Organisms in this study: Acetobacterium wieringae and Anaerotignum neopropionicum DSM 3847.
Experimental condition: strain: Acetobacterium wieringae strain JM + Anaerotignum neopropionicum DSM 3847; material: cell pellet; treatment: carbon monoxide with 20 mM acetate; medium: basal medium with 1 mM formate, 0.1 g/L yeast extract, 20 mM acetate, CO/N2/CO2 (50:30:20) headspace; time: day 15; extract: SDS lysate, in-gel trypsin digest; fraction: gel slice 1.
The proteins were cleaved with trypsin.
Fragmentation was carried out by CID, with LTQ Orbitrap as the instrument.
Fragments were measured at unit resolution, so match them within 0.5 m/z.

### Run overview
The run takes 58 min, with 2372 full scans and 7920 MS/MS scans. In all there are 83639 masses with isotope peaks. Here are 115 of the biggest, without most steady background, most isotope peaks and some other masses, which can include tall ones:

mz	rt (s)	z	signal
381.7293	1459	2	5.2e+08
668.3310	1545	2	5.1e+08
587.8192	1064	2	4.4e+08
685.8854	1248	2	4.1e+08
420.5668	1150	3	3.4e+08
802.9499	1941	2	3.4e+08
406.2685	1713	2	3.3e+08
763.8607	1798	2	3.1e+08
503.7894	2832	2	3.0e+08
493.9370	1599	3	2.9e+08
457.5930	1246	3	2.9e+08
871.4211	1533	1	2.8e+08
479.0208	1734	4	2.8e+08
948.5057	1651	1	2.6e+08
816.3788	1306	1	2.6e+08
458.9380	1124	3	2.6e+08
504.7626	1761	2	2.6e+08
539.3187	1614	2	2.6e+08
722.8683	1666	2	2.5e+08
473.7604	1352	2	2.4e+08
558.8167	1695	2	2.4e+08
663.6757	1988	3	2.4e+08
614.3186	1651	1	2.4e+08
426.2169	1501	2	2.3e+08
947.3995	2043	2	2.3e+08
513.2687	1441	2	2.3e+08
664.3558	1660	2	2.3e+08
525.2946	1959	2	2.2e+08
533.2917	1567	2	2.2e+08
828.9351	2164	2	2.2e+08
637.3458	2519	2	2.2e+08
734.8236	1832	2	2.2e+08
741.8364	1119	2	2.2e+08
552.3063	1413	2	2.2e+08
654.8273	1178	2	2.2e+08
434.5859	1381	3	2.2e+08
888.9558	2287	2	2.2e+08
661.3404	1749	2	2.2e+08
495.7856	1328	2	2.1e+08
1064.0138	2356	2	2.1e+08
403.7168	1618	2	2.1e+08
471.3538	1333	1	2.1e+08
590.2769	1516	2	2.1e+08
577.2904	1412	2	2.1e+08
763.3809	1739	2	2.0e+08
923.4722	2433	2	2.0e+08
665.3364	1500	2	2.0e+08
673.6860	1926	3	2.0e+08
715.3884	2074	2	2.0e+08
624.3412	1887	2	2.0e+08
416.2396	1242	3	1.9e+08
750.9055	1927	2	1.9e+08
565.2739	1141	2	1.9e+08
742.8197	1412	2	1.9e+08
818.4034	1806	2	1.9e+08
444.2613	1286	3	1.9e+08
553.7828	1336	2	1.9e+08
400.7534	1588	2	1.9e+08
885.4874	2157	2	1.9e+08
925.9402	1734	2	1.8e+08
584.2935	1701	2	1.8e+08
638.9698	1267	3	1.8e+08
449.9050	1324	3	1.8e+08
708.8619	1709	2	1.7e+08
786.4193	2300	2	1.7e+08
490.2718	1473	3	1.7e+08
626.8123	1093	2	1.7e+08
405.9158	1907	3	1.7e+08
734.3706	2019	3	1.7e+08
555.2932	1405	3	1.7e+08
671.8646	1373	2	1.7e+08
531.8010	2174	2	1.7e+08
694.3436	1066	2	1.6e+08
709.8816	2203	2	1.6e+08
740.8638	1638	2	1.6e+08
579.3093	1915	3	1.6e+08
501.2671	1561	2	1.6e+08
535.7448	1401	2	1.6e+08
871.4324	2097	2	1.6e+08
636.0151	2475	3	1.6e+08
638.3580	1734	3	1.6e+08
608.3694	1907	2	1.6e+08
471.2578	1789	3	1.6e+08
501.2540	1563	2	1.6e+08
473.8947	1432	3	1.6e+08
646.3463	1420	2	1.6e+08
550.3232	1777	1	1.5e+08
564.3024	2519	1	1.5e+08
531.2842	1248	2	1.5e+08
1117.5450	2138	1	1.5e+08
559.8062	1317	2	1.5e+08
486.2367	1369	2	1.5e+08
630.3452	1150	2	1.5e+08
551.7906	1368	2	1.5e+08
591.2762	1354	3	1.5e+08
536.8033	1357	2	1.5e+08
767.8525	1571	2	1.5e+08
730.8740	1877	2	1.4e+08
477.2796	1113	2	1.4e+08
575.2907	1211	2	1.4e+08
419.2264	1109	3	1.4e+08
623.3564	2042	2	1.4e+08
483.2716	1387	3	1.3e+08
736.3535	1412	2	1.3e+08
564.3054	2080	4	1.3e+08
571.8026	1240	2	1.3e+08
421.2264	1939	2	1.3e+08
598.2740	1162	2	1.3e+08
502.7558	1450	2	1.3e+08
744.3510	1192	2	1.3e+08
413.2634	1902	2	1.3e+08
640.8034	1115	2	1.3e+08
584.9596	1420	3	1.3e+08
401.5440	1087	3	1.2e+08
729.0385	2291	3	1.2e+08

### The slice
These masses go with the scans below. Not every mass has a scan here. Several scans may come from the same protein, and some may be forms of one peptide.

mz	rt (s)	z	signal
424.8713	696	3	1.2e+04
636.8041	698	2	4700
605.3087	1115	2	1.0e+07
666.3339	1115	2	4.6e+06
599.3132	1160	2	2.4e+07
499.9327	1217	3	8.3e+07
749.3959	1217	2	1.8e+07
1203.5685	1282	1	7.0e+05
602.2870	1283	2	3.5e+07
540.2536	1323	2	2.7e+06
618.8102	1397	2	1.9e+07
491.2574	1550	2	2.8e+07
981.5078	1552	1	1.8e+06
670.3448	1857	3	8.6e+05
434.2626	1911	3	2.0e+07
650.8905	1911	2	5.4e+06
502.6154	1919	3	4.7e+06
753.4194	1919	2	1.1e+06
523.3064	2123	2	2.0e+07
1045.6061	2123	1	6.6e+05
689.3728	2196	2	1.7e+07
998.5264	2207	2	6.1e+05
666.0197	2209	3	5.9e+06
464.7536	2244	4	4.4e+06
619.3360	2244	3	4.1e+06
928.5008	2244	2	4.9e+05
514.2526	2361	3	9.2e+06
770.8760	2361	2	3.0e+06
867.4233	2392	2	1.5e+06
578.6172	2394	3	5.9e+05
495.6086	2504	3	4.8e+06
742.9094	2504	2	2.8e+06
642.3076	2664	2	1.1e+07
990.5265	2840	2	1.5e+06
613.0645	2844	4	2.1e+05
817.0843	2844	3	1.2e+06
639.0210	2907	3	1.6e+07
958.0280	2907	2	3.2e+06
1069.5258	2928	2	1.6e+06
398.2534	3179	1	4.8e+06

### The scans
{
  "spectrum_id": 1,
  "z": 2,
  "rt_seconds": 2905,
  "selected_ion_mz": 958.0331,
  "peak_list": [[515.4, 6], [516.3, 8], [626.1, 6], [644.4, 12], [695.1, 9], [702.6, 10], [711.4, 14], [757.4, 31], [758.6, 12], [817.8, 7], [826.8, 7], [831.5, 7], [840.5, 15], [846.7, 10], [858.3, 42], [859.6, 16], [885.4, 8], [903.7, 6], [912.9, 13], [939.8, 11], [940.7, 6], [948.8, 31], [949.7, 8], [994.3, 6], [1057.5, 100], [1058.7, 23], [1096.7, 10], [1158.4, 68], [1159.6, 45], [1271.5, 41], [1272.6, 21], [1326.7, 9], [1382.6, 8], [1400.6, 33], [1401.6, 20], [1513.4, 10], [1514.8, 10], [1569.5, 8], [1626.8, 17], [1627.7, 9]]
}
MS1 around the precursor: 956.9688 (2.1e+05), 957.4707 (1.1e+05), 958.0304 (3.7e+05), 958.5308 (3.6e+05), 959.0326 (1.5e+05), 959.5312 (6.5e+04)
Interpretation: KC[Carbamidomethyl]LLELTPEEIIETVK [99%]
Source protein: NADH-quinone oxidoreductase subunit NuoF (FXB42_01830, A0A5D0WX77, Acetobacterium wieringae)
Marked peaks: 1057.5 is y9, 1158.4 is y10, 858.3 is b7, 1271.5 is y11, 1400.6 is y12, 757.4 is b6, 948.8 is precursor-H2O++, 1058.7 is y9 isotope, 1272.6 is y11 isotope, 1401.6 is y12 isotope, 1626.8 is y14, 840.5 is b7-H2O, 644.4 is b5, 702.6 is y6, 1326.7 is b11, 1627.7 is y14 isotope, 1382.6 is y12-H2O, 831.5 is y7, 626.1 is b5-H2O, 515.4 is b4

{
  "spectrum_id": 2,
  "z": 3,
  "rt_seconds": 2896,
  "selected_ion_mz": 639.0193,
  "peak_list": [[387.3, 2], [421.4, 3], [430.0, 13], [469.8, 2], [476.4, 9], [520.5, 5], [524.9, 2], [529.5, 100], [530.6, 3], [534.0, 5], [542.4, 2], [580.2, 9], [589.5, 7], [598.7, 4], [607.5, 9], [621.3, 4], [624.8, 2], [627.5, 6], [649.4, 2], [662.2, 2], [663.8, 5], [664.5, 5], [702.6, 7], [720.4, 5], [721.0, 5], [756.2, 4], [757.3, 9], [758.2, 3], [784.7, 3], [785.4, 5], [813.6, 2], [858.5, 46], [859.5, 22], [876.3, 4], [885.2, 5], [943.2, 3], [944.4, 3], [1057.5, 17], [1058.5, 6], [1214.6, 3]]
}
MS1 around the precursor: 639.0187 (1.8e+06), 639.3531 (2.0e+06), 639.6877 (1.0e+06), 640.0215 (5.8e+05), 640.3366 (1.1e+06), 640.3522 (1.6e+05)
Same neutral mass as scan 1, in a different charge state and at about the same time. The peaks in common include that scan's b7, y6 and y9.
Interpretation: KC[Carbamidomethyl]LLELTPEEIIETVK [99%]
Source protein: NADH-quinone oxidoreductase subunit NuoF (FXB42_01830, A0A5D0WX77, Acetobacterium wieringae)
Marked peaks: 529.5 is y9++, 858.5 is b7, 859.5 is b7 isotope, 1057.5 is y9, 430.0 is b7++, 607.5 is b10++, 757.3 is b6 or y13++, 476.4 is y4, 580.2 is y10++, 589.5 is y5, 702.6 is y6, 1058.5 is y9 isotope, 720.4 is b12++, 663.8 is b11++, 813.6 is y7-H2O

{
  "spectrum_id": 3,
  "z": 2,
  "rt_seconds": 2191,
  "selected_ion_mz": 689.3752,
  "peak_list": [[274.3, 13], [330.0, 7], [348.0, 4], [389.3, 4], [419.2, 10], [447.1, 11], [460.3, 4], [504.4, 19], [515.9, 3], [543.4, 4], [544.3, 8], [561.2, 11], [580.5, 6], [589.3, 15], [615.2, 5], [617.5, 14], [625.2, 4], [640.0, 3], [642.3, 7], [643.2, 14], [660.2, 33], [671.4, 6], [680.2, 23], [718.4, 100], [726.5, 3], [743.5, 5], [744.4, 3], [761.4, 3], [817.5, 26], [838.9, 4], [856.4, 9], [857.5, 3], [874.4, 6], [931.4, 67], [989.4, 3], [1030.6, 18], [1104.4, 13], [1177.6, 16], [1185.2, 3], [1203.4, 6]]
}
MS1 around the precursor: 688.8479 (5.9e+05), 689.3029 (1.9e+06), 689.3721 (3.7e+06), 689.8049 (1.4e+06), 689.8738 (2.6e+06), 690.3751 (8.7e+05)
Interpretation: VTFVNVTIDDVR [99%]
Source protein: NADH-quinone oxidoreductase subunit NuoF (FXB42_01830, A0A5D0WX77, Acetobacterium wieringae)
Marked peaks: 718.4 is y6, 931.4 is y8, 660.2 is b6, 817.5 is y7, 680.2 is precursor-H2O++, 504.4 is y4, 1030.6 is y9, 1177.6 is y10, 589.3 is y10++, 617.5 is y5, 643.2 is b6-NH3, 1104.4 is b10, 274.3 is y2, 561.2 is b5, 447.1 is b4, 419.2 is a4, 856.4 is b8-H2O, 544.3 is b5-NH3, 330.0 is b3-H2O, 642.3 is b6-H2O, 874.4 is b8, 743.5 is b7-H2O, 389.3 is y3, 543.4 is b5-H2O, 348.0 is b3, 515.9 is y9++, 761.4 is b7, 640.0 is y11++, 989.4 is b9

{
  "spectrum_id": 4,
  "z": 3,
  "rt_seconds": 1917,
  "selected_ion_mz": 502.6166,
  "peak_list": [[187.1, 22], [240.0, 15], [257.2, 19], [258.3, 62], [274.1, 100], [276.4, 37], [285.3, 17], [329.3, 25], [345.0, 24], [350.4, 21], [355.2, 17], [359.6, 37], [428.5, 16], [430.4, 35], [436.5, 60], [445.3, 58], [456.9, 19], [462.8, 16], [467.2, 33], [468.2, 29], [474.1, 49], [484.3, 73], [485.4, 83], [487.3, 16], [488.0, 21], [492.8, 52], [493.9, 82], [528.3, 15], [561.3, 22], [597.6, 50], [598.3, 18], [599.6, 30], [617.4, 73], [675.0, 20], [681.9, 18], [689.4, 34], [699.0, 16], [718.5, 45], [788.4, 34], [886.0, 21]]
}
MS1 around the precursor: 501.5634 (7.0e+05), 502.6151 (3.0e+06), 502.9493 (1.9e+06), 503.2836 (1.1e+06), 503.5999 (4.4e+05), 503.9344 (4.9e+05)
Against scan 3, the neutral mass is about 128.09 Da heavier. Recurring here: scan 3's y2, y5 and y6. Shifted by that mass: that scan's b6 to 788.4 (b7 here).
Interpretation: KVTFVNVTIDDVR [90%]
Source protein: NADH-quinone oxidoreductase subunit NuoF (FXB42_01830, A0A5D0WX77, Acetobacterium wieringae)
Marked peaks: 274.1 is y2, 617.4 is y5, 445.3 is b8++, 718.5 is y6, 359.6 is y6++, 689.4 is b6 or y12++, 788.4 is b7, 329.3 is b3, 345.0 is b6++, 257.2 is y2-NH3, 487.3 is y4-NH3

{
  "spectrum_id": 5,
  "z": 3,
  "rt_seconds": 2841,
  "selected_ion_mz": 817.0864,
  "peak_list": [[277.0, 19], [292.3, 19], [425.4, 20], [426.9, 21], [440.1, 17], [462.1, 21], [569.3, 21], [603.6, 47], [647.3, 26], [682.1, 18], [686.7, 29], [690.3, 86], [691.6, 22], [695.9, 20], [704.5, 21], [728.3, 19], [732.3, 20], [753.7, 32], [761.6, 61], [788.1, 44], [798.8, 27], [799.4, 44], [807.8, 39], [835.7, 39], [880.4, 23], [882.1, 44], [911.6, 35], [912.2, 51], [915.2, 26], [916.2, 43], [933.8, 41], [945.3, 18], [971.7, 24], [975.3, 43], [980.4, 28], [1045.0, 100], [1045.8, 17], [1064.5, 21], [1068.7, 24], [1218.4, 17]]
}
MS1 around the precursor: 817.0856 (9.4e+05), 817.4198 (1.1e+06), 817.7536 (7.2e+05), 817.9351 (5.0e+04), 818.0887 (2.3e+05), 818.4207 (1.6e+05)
Interpretation: IKAGAGAFVC[Carbamidomethyl]GEETALIASLEGER [90%]
Source protein: NADH-quinone oxidoreductase subunit NuoF (FXB42_01830, A0A5D0WX77, Acetobacterium wieringae)
Marked peaks: 1045.0 is b21++, 690.3 is y6, 761.6 is y7, 603.6 is y5, 975.3 is b10, 980.4 is b20++, 915.2 is b19-H2O++, 971.7 is b20-H2O++, 880.4 is b18++, 569.3 is b7, 1064.5 is b22-H2O++, 732.3 is b15++

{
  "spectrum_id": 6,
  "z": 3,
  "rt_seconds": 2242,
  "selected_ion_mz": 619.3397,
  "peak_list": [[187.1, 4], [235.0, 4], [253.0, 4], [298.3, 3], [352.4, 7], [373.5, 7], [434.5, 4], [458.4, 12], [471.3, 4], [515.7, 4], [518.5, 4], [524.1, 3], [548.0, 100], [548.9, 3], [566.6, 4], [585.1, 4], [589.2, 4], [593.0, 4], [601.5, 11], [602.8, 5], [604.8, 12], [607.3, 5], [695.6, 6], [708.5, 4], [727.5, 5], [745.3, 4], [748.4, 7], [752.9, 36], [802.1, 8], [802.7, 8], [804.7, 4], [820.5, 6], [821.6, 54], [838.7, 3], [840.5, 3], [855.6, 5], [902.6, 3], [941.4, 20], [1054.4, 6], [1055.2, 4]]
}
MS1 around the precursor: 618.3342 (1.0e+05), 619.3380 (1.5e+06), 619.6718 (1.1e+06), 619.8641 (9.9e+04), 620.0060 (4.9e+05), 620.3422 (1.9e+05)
Interpretation: TLHDVIFDIGGGIKQDK [99%]
Source protein: NADH-quinone oxidoreductase subunit NuoF (FXB42_01830, A0A5D0WX77, Acetobacterium wieringae)
Marked peaks: 548.0 is y15+++, 821.6 is y15++, 752.9 is y14++, 941.4 is b8, 458.4 is y9++, 604.8 is b12-H2O++ or b12-NH3++, 695.6 is y13++, 1054.4 is b9, 855.6 is b16++, 515.7 is y10++, 471.3 is b8++, 589.2 is y11++, 187.1 is a2, 745.3 is y7

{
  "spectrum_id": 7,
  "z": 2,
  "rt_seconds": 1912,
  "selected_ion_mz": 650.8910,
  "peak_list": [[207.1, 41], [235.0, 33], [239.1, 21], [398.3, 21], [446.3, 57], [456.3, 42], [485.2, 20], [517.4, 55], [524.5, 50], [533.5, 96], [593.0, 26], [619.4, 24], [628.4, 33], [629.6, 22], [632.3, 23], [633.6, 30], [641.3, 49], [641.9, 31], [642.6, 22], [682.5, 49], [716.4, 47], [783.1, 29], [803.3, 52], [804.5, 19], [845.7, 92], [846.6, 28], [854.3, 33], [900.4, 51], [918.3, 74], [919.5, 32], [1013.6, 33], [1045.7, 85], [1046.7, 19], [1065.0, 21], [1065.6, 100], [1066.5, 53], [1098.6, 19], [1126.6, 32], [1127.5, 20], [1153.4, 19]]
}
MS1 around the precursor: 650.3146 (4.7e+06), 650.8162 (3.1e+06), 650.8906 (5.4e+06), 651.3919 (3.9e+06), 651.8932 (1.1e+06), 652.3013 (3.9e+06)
Interpretation: VRAEYPLAIIR [99%]
Source protein: NADH-quinone oxidoreductase subunit NuoF (FXB42_01830, A0A5D0WX77, Acetobacterium wieringae)
Marked peaks: 845.7 is y7, 1045.7 is y9, 900.4 is b8, 682.5 is y6, 716.4 is b6, 456.3 is b4, 1013.6 is b9, 1126.6 is b10, 641.9 is precursor-H2O++, 846.6 is y7 isotope, 619.4 is b5, 239.1 is b2-NH3, 1127.5 is b10 isotope, 1046.7 is y9 isotope

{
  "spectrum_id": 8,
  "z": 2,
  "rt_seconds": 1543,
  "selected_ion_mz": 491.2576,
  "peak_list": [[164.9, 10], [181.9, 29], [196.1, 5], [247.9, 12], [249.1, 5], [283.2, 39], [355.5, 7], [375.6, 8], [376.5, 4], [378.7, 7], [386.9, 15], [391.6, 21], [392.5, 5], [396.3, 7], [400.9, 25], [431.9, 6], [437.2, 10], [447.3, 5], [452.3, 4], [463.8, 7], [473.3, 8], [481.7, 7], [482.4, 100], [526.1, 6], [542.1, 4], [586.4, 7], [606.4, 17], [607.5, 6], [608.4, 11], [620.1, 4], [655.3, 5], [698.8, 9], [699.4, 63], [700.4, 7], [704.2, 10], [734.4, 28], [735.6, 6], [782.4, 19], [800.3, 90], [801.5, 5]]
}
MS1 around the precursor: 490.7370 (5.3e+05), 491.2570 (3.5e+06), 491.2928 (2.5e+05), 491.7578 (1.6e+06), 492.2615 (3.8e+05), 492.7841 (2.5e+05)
Interpretation: SC[Carbamidomethyl]KPLLTY [99%]
Source protein: NADH-quinone oxidoreductase subunit NuoF (FXB42_01830, A0A5D0WX77, Acetobacterium wieringae)
Marked peaks: 482.4 is precursor-H2O++, 800.3 is b7, 699.4 is b6, 283.2 is y2, 181.9 is y1, 734.4 is y6, 400.9 is b7++, 782.4 is b7-H2O, 606.4 is y5, 247.9 is b2, 473.3 is b4, 700.4 is b6 isotope, 586.4 is b5, 396.3 is y3, 607.5 is y5 isotope, 735.6 is y6 isotope, 801.5 is b7 isotope

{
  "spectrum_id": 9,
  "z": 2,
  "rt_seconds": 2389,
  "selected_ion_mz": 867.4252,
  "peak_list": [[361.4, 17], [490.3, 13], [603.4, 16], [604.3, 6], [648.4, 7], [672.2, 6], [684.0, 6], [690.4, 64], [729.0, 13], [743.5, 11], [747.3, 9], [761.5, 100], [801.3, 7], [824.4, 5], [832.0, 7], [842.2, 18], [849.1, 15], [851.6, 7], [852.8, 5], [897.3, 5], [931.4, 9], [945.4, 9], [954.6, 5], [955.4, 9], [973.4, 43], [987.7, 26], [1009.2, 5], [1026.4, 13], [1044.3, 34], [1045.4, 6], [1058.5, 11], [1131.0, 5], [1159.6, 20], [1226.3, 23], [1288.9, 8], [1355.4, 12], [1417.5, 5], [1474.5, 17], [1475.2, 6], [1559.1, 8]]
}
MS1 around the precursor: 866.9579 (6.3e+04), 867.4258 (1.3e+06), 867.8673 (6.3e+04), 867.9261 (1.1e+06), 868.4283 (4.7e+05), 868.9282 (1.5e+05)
Against scan 5, this peptide measures about 715.40 Da lighter. Recurring here: scan 5's y5, y6 and y7.
Interpretation: VC[Carbamidomethyl]GEETALIASLEGER [99%]
Source protein: NADH-quinone oxidoreductase subunit NuoF (FXB42_01830, A0A5D0WX77, Acetobacterium wieringae)
Marked peaks: 761.5 is y7, 690.4 is y6, 973.4 is b9, 1044.3 is b10, 987.7 is y9, 1159.6 is y11, 842.2 is b8-H2O, 361.4 is y3, 1474.5 is y14, 603.4 is y5, 1026.4 is b10-H2O, 490.3 is y4, 729.0 is y14-H2O++, 1058.5 is y10, 743.5 is y7-H2O, 955.4 is b9-H2O, 945.4 is a9, 747.3 is b7, 1288.9 is y12, 648.4 is a6, 672.2 is y6-H2O, 1045.4 is b10 isotope, 604.3 is y5 isotope

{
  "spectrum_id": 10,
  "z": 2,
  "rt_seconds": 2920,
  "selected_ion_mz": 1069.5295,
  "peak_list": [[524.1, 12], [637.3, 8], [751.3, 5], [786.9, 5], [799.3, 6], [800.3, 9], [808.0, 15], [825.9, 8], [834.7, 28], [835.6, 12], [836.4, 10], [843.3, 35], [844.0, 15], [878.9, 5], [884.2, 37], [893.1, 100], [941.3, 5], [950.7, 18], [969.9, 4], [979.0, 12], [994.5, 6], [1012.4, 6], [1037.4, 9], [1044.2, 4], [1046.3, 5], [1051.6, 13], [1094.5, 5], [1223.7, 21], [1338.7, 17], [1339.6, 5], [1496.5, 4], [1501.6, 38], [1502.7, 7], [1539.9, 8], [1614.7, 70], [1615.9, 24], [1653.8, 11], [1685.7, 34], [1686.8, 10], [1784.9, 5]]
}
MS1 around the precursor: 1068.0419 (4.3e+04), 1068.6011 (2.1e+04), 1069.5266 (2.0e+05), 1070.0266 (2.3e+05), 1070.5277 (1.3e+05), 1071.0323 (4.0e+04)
Interpretation: NSGLINPERIEDYLAVDGY [99%]
Source protein: NADH-quinone oxidoreductase subunit NuoF (FXB42_01830, A0A5D0WX77, Acetobacterium wieringae)
Marked peaks: 893.1 is b16++, 1614.7 is b14, 1501.6 is b13, 884.2 is y15++, 843.3 is b15++, 1685.7 is b15, 1615.9 is b14 isotope, 1223.7 is b11, 950.7 is b17++, 1338.7 is b12, 808.0 is b14++, 979.0 is b18++, 524.1 is y5, 1653.8 is y14, 1686.8 is b15 isotope, 800.3 is y7, 637.3 is y6, 1539.9 is y13, 1502.7 is b13 isotope, 1012.4 is y18++, 1094.5 is b10, 751.3 is b13++, 1339.6 is b12 isotope, 1784.9 is b16, 1044.2 is y9

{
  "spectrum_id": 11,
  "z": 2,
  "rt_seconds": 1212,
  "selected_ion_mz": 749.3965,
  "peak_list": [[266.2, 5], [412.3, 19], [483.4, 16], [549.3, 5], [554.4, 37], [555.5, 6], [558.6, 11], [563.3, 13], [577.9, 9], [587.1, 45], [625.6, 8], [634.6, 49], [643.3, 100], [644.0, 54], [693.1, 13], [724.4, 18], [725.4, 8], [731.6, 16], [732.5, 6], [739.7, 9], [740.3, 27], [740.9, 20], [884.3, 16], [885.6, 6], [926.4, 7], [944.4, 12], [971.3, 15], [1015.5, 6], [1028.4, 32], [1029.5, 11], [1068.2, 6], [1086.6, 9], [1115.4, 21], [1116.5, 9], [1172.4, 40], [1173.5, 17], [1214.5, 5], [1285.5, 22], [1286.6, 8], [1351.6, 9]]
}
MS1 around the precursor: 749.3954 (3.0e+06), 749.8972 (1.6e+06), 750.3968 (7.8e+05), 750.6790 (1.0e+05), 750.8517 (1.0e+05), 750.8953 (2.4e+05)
Interpretation: IVIGSGSC[Carbamidomethyl]GIAAGAHK [99%]
Source protein: NADH-quinone oxidoreductase subunit NuoF (FXB42_01830, A0A5D0WX77, Acetobacterium wieringae)
Marked peaks: 643.3 is y14++, 587.1 is y13++, 1172.4 is y13, 554.4 is y6, 1028.4 is y11, 740.3 is precursor-H2O++, 1285.5 is y14, 1115.4 is y12, 412.3 is y4, 724.4 is y8, 1173.5 is y13 isotope, 884.3 is y9, 483.4 is y5, 971.3 is y10, 693.1 is y15++, 944.4 is b10, 558.6 is y12++, 1029.5 is y11 isotope, 1351.6 is b15, 577.9 is y13-H2O++, 1116.5 is y12 isotope, 1086.6 is b12, 1286.6 is y14 isotope, 725.4 is y8 isotope, 926.4 is b10-H2O, 555.5 is y6 isotope, 1015.5 is b11, 1214.5 is b14, 549.3 is y12-H2O++, 266.2 is y2-H2O

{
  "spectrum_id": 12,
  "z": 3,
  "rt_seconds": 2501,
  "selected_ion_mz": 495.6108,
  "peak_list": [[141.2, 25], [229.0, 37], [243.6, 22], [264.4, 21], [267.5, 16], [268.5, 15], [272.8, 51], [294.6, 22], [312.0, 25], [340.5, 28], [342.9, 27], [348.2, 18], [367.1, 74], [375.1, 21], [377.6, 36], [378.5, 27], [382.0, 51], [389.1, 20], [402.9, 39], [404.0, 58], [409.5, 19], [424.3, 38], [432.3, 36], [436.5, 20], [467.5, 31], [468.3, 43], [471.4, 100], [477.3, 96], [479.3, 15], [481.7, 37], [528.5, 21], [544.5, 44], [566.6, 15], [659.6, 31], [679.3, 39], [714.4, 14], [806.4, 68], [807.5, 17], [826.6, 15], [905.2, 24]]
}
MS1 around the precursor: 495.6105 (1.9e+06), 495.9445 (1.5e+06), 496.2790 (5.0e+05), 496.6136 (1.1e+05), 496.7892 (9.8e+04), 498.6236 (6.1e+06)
Against scan 6, this peptide measures about 371.19 Da lighter. Shared peaks include scan 6's b8++. Shifted by that mass, divided by the ion's charge: that scan's y9++ to 272.8 (y6++ here), y11++ to 404.0 (y8++ here).
Interpretation: TLHDVIFDIGGGIK [60%]
Source protein: NADH-quinone oxidoreductase subunit NuoF (FXB42_01830, A0A5D0WX77, Acetobacterium wieringae), if the peptide is right
Marked peaks: 471.4 is b8++, 806.4 is y8, 404.0 is y8++, 272.8 is y6++, 544.5 is y6, 659.6 is y7, 467.5 is b4, 340.5 is b6++, 807.5 is y8 isotope, 826.6 is b7, 566.6 is b5

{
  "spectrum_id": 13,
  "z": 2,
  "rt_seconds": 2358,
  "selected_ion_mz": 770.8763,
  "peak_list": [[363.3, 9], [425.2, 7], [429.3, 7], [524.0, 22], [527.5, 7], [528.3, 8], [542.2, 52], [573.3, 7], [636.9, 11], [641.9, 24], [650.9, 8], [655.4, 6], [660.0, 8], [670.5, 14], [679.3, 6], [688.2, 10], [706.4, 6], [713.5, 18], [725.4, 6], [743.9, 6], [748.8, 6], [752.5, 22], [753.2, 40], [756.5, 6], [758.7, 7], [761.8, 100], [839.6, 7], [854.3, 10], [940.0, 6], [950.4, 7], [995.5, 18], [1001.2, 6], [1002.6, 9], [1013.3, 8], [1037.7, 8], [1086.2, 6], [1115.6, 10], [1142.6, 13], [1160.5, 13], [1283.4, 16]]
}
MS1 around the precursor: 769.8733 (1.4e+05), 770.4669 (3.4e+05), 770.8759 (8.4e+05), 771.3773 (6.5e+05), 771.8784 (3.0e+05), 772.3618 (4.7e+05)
Interpretation: EKGYLGHDIFGTGF [99%]
Source protein: NADH-quinone oxidoreductase subunit NuoF (FXB42_01830, A0A5D0WX77, Acetobacterium wieringae)
Marked peaks: 761.8 is precursor-H2O++, 995.5 is b9-H2O, 1283.4 is y12, 1142.6 is b10-H2O, 1160.5 is b10, 688.2 is b13++, 528.3 is y5, 1013.3 is b9, 950.4 is y9, 573.3 is b5-H2O, 706.4 is y13++

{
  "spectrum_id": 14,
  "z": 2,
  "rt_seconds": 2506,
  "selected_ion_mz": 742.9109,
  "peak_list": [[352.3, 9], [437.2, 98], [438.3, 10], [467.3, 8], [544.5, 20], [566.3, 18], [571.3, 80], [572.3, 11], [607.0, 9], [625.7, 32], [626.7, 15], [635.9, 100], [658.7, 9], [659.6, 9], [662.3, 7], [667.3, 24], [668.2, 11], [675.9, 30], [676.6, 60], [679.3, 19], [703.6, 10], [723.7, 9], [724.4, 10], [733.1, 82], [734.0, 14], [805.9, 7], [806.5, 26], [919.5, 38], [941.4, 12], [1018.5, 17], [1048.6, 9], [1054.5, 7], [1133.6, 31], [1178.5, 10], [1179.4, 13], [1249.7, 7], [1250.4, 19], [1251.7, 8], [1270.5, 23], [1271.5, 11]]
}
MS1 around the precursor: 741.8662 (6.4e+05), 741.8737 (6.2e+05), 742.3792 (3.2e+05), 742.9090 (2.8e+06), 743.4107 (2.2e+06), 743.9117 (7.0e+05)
Compared with scan 6, this peptide measures about 371.19 Da lighter. The peaks in common include scan 6's b8 and b9. Moved by the same mass, divided by the ion's charge: scan 6's y15++ to 635.9 (y12++ here).
Interpretation: TLHDVIFDIGGGIK [99%]
Source protein: NADH-quinone oxidoreductase subunit NuoF (FXB42_01830, A0A5D0WX77, Acetobacterium wieringae)
Marked peaks: 635.9 is y12++, 919.5 is y9, 1133.6 is y11, 806.5 is y8, 1270.5 is y12, 544.5 is y6, 679.3 is b6, 566.3 is b5, 1018.5 is y10, 941.4 is b8, 1271.5 is y12 isotope, 352.3 is b3, 467.3 is b4, 662.3 is b6-NH3, 1054.5 is b9

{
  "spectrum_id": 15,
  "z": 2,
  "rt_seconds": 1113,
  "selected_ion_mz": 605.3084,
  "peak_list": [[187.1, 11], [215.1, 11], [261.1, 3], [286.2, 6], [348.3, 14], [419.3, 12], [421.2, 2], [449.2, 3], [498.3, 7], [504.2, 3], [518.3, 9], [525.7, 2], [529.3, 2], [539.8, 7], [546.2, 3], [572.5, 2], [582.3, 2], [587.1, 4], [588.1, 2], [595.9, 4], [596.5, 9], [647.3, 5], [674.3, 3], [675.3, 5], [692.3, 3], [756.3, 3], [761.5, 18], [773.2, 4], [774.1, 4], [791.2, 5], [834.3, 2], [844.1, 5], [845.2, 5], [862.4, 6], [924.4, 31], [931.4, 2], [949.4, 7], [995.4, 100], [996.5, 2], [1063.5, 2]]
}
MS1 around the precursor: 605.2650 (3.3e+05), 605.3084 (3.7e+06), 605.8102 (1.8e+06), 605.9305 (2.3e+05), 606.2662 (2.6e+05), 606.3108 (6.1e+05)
Interpretation: TLAYNEVASNK [99%]
Source protein: Argininosuccinate synthase (argG_2, A0A136WIL8, Anaerotignum neopropionicum)
Marked peaks: 995.4 is y9, 924.4 is y8, 761.5 is y7, 348.3 is y3, 419.3 is y4, 215.1 is b2, 187.1 is a2, 596.5 is precursor-H2O++, 518.3 is y5, 949.4 is b9, 498.3 is y9++, 286.2 is b3, 862.4 is b8, 647.3 is y6, 675.3 is b6-NH3, 674.3 is b6-H2O, 692.3 is b6, 449.2 is b4, 546.2 is b5-NH3, 261.1 is y2, 996.5 is y9 isotope, 1063.5 is b10, 931.4 is b9-H2O, 421.2 is a4

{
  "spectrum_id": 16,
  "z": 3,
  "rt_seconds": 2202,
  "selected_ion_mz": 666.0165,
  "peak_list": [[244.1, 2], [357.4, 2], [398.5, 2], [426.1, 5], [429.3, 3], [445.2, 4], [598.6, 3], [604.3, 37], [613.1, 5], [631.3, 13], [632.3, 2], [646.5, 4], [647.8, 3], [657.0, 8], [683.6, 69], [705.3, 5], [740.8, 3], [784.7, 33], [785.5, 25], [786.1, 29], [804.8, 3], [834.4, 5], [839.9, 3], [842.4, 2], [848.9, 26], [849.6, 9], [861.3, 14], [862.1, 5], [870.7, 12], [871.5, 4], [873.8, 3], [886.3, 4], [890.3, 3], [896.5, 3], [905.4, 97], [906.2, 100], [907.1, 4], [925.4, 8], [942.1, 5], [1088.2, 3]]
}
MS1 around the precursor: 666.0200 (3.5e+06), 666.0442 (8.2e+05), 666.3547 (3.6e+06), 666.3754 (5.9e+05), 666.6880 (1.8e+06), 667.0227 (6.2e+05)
Interpretation: SVLESDPHALIEGM[Oxidation]LIGAK [99%]
Source protein: NADH-quinone oxidoreductase subunit NuoF (FXB42_01830, A0A5D0WX77, Acetobacterium wieringae)
Marked peaks: 905.4 is y17++, 683.6 is y13++, 604.3 is y17+++, 784.7 is y15++, 848.9 is y16++, 861.3 is b16++, 631.3 is b6, 925.4 is b18++, 705.3 is y7, 834.4 is y8, 646.5 is b12++, 890.3 is b17++, 429.3 is b4, 896.5 is y17-H2O++, 740.8 is y14++, 632.3 is b6 isotope

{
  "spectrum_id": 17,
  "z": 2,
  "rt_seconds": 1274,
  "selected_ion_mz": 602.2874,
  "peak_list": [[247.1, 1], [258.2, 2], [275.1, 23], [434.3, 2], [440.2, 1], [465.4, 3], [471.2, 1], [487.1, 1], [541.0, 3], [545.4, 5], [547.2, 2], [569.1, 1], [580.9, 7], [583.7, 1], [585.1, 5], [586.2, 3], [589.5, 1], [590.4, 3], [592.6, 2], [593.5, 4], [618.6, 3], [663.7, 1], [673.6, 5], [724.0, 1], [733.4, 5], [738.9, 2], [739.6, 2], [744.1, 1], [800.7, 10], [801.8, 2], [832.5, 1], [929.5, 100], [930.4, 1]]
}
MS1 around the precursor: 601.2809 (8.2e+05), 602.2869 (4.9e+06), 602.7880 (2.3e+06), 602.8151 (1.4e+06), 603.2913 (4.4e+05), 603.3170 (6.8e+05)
Interpretation: NC[Carbamidomethyl]PVDAITGEK [99%]
Source protein: NADH-quinone oxidoreductase subunit NuoF (FXB42_01830, A0A5D0WX77, Acetobacterium wieringae)
Marked peaks: 929.5 is y9, 275.1 is b2, 733.4 is y7, 545.4 is y10++, 593.5 is precursor-H2O++, 465.4 is y9++, 586.2 is b5, 434.3 is y4, 930.4 is y9 isotope

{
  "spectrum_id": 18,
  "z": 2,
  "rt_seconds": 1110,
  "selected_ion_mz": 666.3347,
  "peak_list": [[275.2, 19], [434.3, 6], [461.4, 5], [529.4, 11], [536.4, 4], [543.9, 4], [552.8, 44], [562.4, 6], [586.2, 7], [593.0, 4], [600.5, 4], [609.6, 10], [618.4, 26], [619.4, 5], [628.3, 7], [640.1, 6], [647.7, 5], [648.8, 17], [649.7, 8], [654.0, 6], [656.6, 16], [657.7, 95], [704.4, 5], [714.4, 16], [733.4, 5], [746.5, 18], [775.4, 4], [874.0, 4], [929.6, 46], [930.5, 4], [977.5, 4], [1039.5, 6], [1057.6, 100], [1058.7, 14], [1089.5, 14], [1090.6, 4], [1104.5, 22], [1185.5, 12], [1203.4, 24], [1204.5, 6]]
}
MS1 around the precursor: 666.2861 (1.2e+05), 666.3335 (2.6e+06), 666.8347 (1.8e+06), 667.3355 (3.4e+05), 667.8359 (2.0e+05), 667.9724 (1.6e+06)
Against scan 17, the neutral mass is about 128.09 Da heavier. Shared peaks include that scan's y4, y7 and y9. Moved by the same mass: that scan's b5 to 714.4 (b6 here).
Interpretation: KNC[Carbamidomethyl]PVDAITGEK [60%] / NC[Carbamidomethyl]PVDAITGEKK [30%]
Another sequence also explains some of the peaks.
Source protein: NADH-quinone oxidoreductase subunit NuoF (FXB42_01830, A0A5D0WX77, Acetobacterium wieringae), if the peptide is right
Marked peaks, taking the likeliest candidate: 657.7 is precursor-H2O++, 929.6 is y9, 618.4 is y6, 1203.4 is y11, 714.4 is b6, 1089.5 is y10, 1185.5 is b11, 434.3 is y4, 1204.5 is y11 isotope, 1039.5 is b10-NH3, 619.4 is y6 isotope, 733.4 is y7, 930.5 is y9 isotope, 1090.6 is y10 isotope, 600.5 is y6-H2O, 536.4 is y10-H2O++

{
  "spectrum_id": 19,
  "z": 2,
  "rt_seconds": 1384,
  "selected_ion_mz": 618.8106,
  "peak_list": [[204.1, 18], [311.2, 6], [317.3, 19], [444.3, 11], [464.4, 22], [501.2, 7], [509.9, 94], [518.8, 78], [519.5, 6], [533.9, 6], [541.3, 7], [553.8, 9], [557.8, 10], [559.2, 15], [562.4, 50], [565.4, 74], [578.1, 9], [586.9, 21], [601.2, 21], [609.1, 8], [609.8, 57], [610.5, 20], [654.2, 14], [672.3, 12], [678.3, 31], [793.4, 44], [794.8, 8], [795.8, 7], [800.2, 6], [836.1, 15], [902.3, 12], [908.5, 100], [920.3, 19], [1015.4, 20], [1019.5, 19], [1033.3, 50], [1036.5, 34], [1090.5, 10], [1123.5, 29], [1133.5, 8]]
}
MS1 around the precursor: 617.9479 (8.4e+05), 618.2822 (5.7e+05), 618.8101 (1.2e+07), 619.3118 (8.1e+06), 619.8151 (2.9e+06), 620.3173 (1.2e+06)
Interpretation: ISQDDITM[Oxidation]IGK [50%] / ISQDDLTM[Oxidation]IGK [50%]
The sequence fits with Ile and with Leu.
Source protein: NADH-quinone oxidoreductase subunit NuoF (FXB42_01830, A0A5D0WX77, Acetobacterium wieringae)
Marked peaks, taking the likeliest candidate: 908.5 is y8, 518.8 is y9++, 565.4 is y5, 609.8 is precursor-H2O++, 1033.3 is b9, 562.4 is y10++, 793.4 is y7, 1036.5 is y9, 678.3 is y6, 1123.5 is y10, 464.4 is y4, 1015.4 is b9-H2O, 610.5 is precursor-NH3++, 920.3 is b8, 317.3 is y3, 1019.5 is y9-NH3, 204.1 is y2, 559.2 is b5, 654.2 is b6-H2O, 902.3 is b8-H2O, 672.3 is b6, 444.3 is b4, 1090.5 is b10, 541.3 is b5-H2O, 311.2 is b3-H2O

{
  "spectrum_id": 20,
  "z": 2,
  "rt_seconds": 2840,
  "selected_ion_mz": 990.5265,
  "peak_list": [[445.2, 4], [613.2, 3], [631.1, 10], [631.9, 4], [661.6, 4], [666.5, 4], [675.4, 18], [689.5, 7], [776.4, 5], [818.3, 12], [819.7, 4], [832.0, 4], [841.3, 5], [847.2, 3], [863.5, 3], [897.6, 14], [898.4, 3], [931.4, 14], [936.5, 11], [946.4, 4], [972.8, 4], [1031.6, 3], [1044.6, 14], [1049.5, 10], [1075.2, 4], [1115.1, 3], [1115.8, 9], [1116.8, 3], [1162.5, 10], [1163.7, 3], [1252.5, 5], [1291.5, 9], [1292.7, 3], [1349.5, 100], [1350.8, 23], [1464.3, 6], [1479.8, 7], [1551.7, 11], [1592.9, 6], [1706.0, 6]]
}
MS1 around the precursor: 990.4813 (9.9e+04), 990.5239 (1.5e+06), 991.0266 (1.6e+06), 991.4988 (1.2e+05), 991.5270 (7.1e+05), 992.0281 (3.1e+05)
Compared with scan 16, this peptide measures about 15.99 Da lighter. Shared peaks include scan 16's b6. Shifted by that mass, divided by the ion's charge: that scan's y7 to 689.5, y8 to 818.3, y13++ to 675.4, y15++ to 776.4, y17++ to 897.6.
Interpretation: SVLESDPHALIEGMLIGAK [99%]
Source protein: NADH-quinone oxidoreductase subunit NuoF (FXB42_01830, A0A5D0WX77, Acetobacterium wieringae)
Marked peaks: 1349.5 is y13, 675.4 is y13++, 931.4 is y9, 1044.6 is y10, 897.6 is y17++, 818.3 is y8, 1551.7 is y15, 936.5 is b9, 1162.5 is b11, 1049.5 is b10, 631.1 is b6, 1115.8 is y11, 1291.5 is b12, 1479.8 is b14, 689.5 is y7, 1592.9 is b15, 1706.0 is b16, 1252.5 is y12, 776.4 is y15++, 832.0 is y16-H2O++, 1031.6 is b10-H2O, 1163.7 is b11 isotope, 847.2 is b8-H2O, 1116.8 is y11 isotope, 613.2 is b6-H2O

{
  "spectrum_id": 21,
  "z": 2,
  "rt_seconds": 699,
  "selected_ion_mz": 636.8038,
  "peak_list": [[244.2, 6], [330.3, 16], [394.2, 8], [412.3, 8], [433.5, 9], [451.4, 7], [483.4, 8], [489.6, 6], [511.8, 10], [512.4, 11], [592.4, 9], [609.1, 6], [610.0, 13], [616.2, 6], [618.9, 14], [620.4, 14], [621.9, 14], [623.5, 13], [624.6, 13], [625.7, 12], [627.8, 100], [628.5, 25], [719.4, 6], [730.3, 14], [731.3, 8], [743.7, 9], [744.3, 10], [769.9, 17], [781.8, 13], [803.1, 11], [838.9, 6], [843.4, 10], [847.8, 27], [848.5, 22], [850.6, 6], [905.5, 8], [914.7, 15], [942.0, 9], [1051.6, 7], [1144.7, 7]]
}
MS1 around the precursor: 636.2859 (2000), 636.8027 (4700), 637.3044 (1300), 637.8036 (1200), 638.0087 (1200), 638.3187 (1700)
Interpretation: EGATAIC[Carbamidomethyl]HGATGK [90%]
Source protein: Argininosuccinate synthase (argG_2, A0A136WIL8, Anaerotignum neopropionicum)
Marked peaks: 627.8 is precursor-H2O++, 914.7 is y9, 730.3 is y7, 843.4 is y8, 433.5 is y5, 412.3 is b5-H2O, 731.3 is y7 isotope, 1051.6 is b11-H2O

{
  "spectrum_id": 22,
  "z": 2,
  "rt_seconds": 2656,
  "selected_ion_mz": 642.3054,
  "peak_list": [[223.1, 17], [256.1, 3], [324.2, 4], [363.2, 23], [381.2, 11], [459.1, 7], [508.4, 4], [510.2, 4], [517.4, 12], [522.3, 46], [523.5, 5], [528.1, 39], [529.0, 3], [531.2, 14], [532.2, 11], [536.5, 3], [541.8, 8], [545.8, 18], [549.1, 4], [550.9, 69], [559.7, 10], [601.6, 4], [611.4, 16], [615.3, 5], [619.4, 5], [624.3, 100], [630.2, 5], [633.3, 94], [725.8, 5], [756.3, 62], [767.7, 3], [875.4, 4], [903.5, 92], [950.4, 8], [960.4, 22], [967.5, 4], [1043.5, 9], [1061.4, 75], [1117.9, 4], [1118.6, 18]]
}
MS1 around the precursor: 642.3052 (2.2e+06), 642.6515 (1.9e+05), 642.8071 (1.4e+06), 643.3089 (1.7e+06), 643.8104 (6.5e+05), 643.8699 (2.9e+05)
Relative to scan 13, this peptide measures about 257.14 Da lighter. The peaks in common include that scan's y9. Moved by the same mass, divided by the ion's charge: scan 13's b10 to 903.5 (b8 here), b13++ to 559.7 (b11++ here).
Interpretation: GYLGHDIFGTGF [99%]
Source protein: NADH-quinone oxidoreductase subunit NuoF (FXB42_01830, A0A5D0WX77, Acetobacterium wieringae)
Marked peaks: 633.3 is precursor-H2O++, 903.5 is b8, 1061.4 is b10, 756.3 is y7, 528.1 is y5 or b5, 363.2 is a4 or y4-H2O, 960.4 is b9, 1118.6 is b11, 223.1 is y2, 531.2 is b10++, 381.2 is y4, 559.7 is b11++, 1043.5 is b10-H2O, 950.4 is y9, 615.3 is a6, 324.2 is y3

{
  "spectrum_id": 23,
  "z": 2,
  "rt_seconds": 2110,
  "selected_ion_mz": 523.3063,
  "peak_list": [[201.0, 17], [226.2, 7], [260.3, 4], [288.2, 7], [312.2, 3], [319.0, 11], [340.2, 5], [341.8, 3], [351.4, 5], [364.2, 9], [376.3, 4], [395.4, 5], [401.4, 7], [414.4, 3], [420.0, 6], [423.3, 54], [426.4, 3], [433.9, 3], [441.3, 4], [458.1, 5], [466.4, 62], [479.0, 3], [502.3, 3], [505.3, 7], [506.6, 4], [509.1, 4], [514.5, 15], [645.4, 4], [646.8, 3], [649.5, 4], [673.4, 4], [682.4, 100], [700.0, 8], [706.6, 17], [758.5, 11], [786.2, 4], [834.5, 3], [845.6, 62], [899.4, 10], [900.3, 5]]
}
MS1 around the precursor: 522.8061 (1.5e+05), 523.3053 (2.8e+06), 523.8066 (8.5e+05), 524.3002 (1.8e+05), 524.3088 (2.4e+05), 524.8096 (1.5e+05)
Compared with scan 7, this peptide measures about 255.17 Da lighter. Shared peaks include scan 7's y6 and y7. Moved by the same mass: scan 7's b4 to 201.0 (b2 here), b5 to 364.2 (b3 here), b8 to 645.4 (b6 here), b9 to 758.5 (b7 here).
Interpretation: AEYPLAIIR [95%]
Source protein: NADH-quinone oxidoreductase subunit NuoF (FXB42_01830, A0A5D0WX77, Acetobacterium wieringae)
Marked peaks: 682.4 is y6, 845.6 is y7, 423.3 is y7++, 201.0 is b2, 514.5 is precursor-H2O++, 758.5 is b7, 364.2 is b3, 288.2 is y2, 401.4 is y3, 645.4 is b6, 341.8 is y6++

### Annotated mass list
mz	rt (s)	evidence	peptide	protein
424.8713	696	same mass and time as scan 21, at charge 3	EGATAIC[Carbamidomethyl]HGATGK	Argininosuccinate synthase (A0A136WIL8)
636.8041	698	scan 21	EGATAIC[Carbamidomethyl]HGATGK	Argininosuccinate synthase (A0A136WIL8)
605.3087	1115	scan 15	TLAYNEVASNK	Argininosuccinate synthase (A0A136WIL8)
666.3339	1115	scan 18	KNC[Carbamidomethyl]PVDAITGEK (uncertain)	NADH-quinone oxidoreductase subunit NuoF (A0A5D0WX77), if the peptide is right
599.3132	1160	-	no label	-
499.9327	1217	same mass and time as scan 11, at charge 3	IVIGSGSC[Carbamidomethyl]GIAAGAHK	NADH-quinone oxidoreductase subunit NuoF (A0A5D0WX77)
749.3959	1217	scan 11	IVIGSGSC[Carbamidomethyl]GIAAGAHK	NADH-quinone oxidoreductase subunit NuoF (A0A5D0WX77)
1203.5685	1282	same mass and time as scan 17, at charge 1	NC[Carbamidomethyl]PVDAITGEK	NADH-quinone oxidoreductase subunit NuoF (A0A5D0WX77)
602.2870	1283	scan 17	NC[Carbamidomethyl]PVDAITGEK	NADH-quinone oxidoreductase subunit NuoF (A0A5D0WX77)
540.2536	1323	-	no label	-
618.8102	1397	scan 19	ISQDDITM[Oxidation]IGK (I or L uncertain)	NADH-quinone oxidoreductase subunit NuoF (A0A5D0WX77)
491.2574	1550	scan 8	SC[Carbamidomethyl]KPLLTY	NADH-quinone oxidoreductase subunit NuoF (A0A5D0WX77)
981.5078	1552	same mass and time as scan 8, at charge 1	SC[Carbamidomethyl]KPLLTY	NADH-quinone oxidoreductase subunit NuoF (A0A5D0WX77)
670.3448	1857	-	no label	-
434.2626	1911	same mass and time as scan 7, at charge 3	VRAEYPLAIIR	NADH-quinone oxidoreductase subunit NuoF (A0A5D0WX77)
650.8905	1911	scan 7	VRAEYPLAIIR	NADH-quinone oxidoreductase subunit NuoF (A0A5D0WX77)
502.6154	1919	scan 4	KVTFVNVTIDDVR	NADH-quinone oxidoreductase subunit NuoF (A0A5D0WX77)
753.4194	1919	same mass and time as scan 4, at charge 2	KVTFVNVTIDDVR	NADH-quinone oxidoreductase subunit NuoF (A0A5D0WX77)
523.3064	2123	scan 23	AEYPLAIIR	NADH-quinone oxidoreductase subunit NuoF (A0A5D0WX77)
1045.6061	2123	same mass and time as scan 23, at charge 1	AEYPLAIIR	NADH-quinone oxidoreductase subunit NuoF (A0A5D0WX77)
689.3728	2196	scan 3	VTFVNVTIDDVR	NADH-quinone oxidoreductase subunit NuoF (A0A5D0WX77)
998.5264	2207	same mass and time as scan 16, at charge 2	SVLESDPHALIEGM[Oxidation]LIGAK	NADH-quinone oxidoreductase subunit NuoF (A0A5D0WX77)
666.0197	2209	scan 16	SVLESDPHALIEGM[Oxidation]LIGAK	NADH-quinone oxidoreductase subunit NuoF (A0A5D0WX77)
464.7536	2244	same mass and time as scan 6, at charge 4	TLHDVIFDIGGGIKQDK	NADH-quinone oxidoreductase subunit NuoF (A0A5D0WX77)
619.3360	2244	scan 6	TLHDVIFDIGGGIKQDK	NADH-quinone oxidoreductase subunit NuoF (A0A5D0WX77)
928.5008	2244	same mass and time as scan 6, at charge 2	TLHDVIFDIGGGIKQDK	NADH-quinone oxidoreductase subunit NuoF (A0A5D0WX77)
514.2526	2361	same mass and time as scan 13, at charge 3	EKGYLGHDIFGTGF	NADH-quinone oxidoreductase subunit NuoF (A0A5D0WX77)
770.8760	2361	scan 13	EKGYLGHDIFGTGF	NADH-quinone oxidoreductase subunit NuoF (A0A5D0WX77)
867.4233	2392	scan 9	VC[Carbamidomethyl]GEETALIASLEGER	NADH-quinone oxidoreductase subunit NuoF (A0A5D0WX77)
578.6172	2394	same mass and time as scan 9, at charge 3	VC[Carbamidomethyl]GEETALIASLEGER	NADH-quinone oxidoreductase subunit NuoF (A0A5D0WX77)
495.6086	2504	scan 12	TLHDVIFDIGGGIK (uncertain)	NADH-quinone oxidoreductase subunit NuoF (A0A5D0WX77), if the peptide is right
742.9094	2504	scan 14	TLHDVIFDIGGGIK	NADH-quinone oxidoreductase subunit NuoF (A0A5D0WX77)
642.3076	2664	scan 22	GYLGHDIFGTGF	NADH-quinone oxidoreductase subunit NuoF (A0A5D0WX77)
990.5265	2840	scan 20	SVLESDPHALIEGMLIGAK	NADH-quinone oxidoreductase subunit NuoF (A0A5D0WX77)
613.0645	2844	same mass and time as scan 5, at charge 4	IKAGAGAFVC[Carbamidomethyl]GEETALIASLEGER	NADH-quinone oxidoreductase subunit NuoF (A0A5D0WX77)
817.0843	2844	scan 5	IKAGAGAFVC[Carbamidomethyl]GEETALIASLEGER	NADH-quinone oxidoreductase subunit NuoF (A0A5D0WX77)
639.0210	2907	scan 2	KC[Carbamidomethyl]LLELTPEEIIETVK	NADH-quinone oxidoreductase subunit NuoF (A0A5D0WX77)
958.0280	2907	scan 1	KC[Carbamidomethyl]LLELTPEEIIETVK	NADH-quinone oxidoreductase subunit NuoF (A0A5D0WX77)
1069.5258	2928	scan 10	NSGLINPERIEDYLAVDGY	NADH-quinone oxidoreductase subunit NuoF (A0A5D0WX77)
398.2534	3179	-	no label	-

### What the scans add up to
- Scans 1, 2, 3, 4, 5, 6, 7, 8, 9, 10, 11, 13, 14, 16, 17, 19, 20, 22 and 23: 17 peptides of NADH-quinone oxidoreductase subunit NuoF (FXB42_01830, A0A5D0WX77, Acetobacterium wieringae). These scans cover residues 3-18, 60-72, 90-100, 108-126, 131-146, 193-211, 222-232, 242-255, 261-284, 359-375, 521-528 and 544-554 of its 583 residues. Scans 12 and 18 may belong here too.
- Scans 15 and 21: 2 peptides of Argininosuccinate synthase (argG_2, A0A136WIL8, Anaerotignum neopropionicum). These scans cover residues 108-120 and 299-309 of its 405 residues.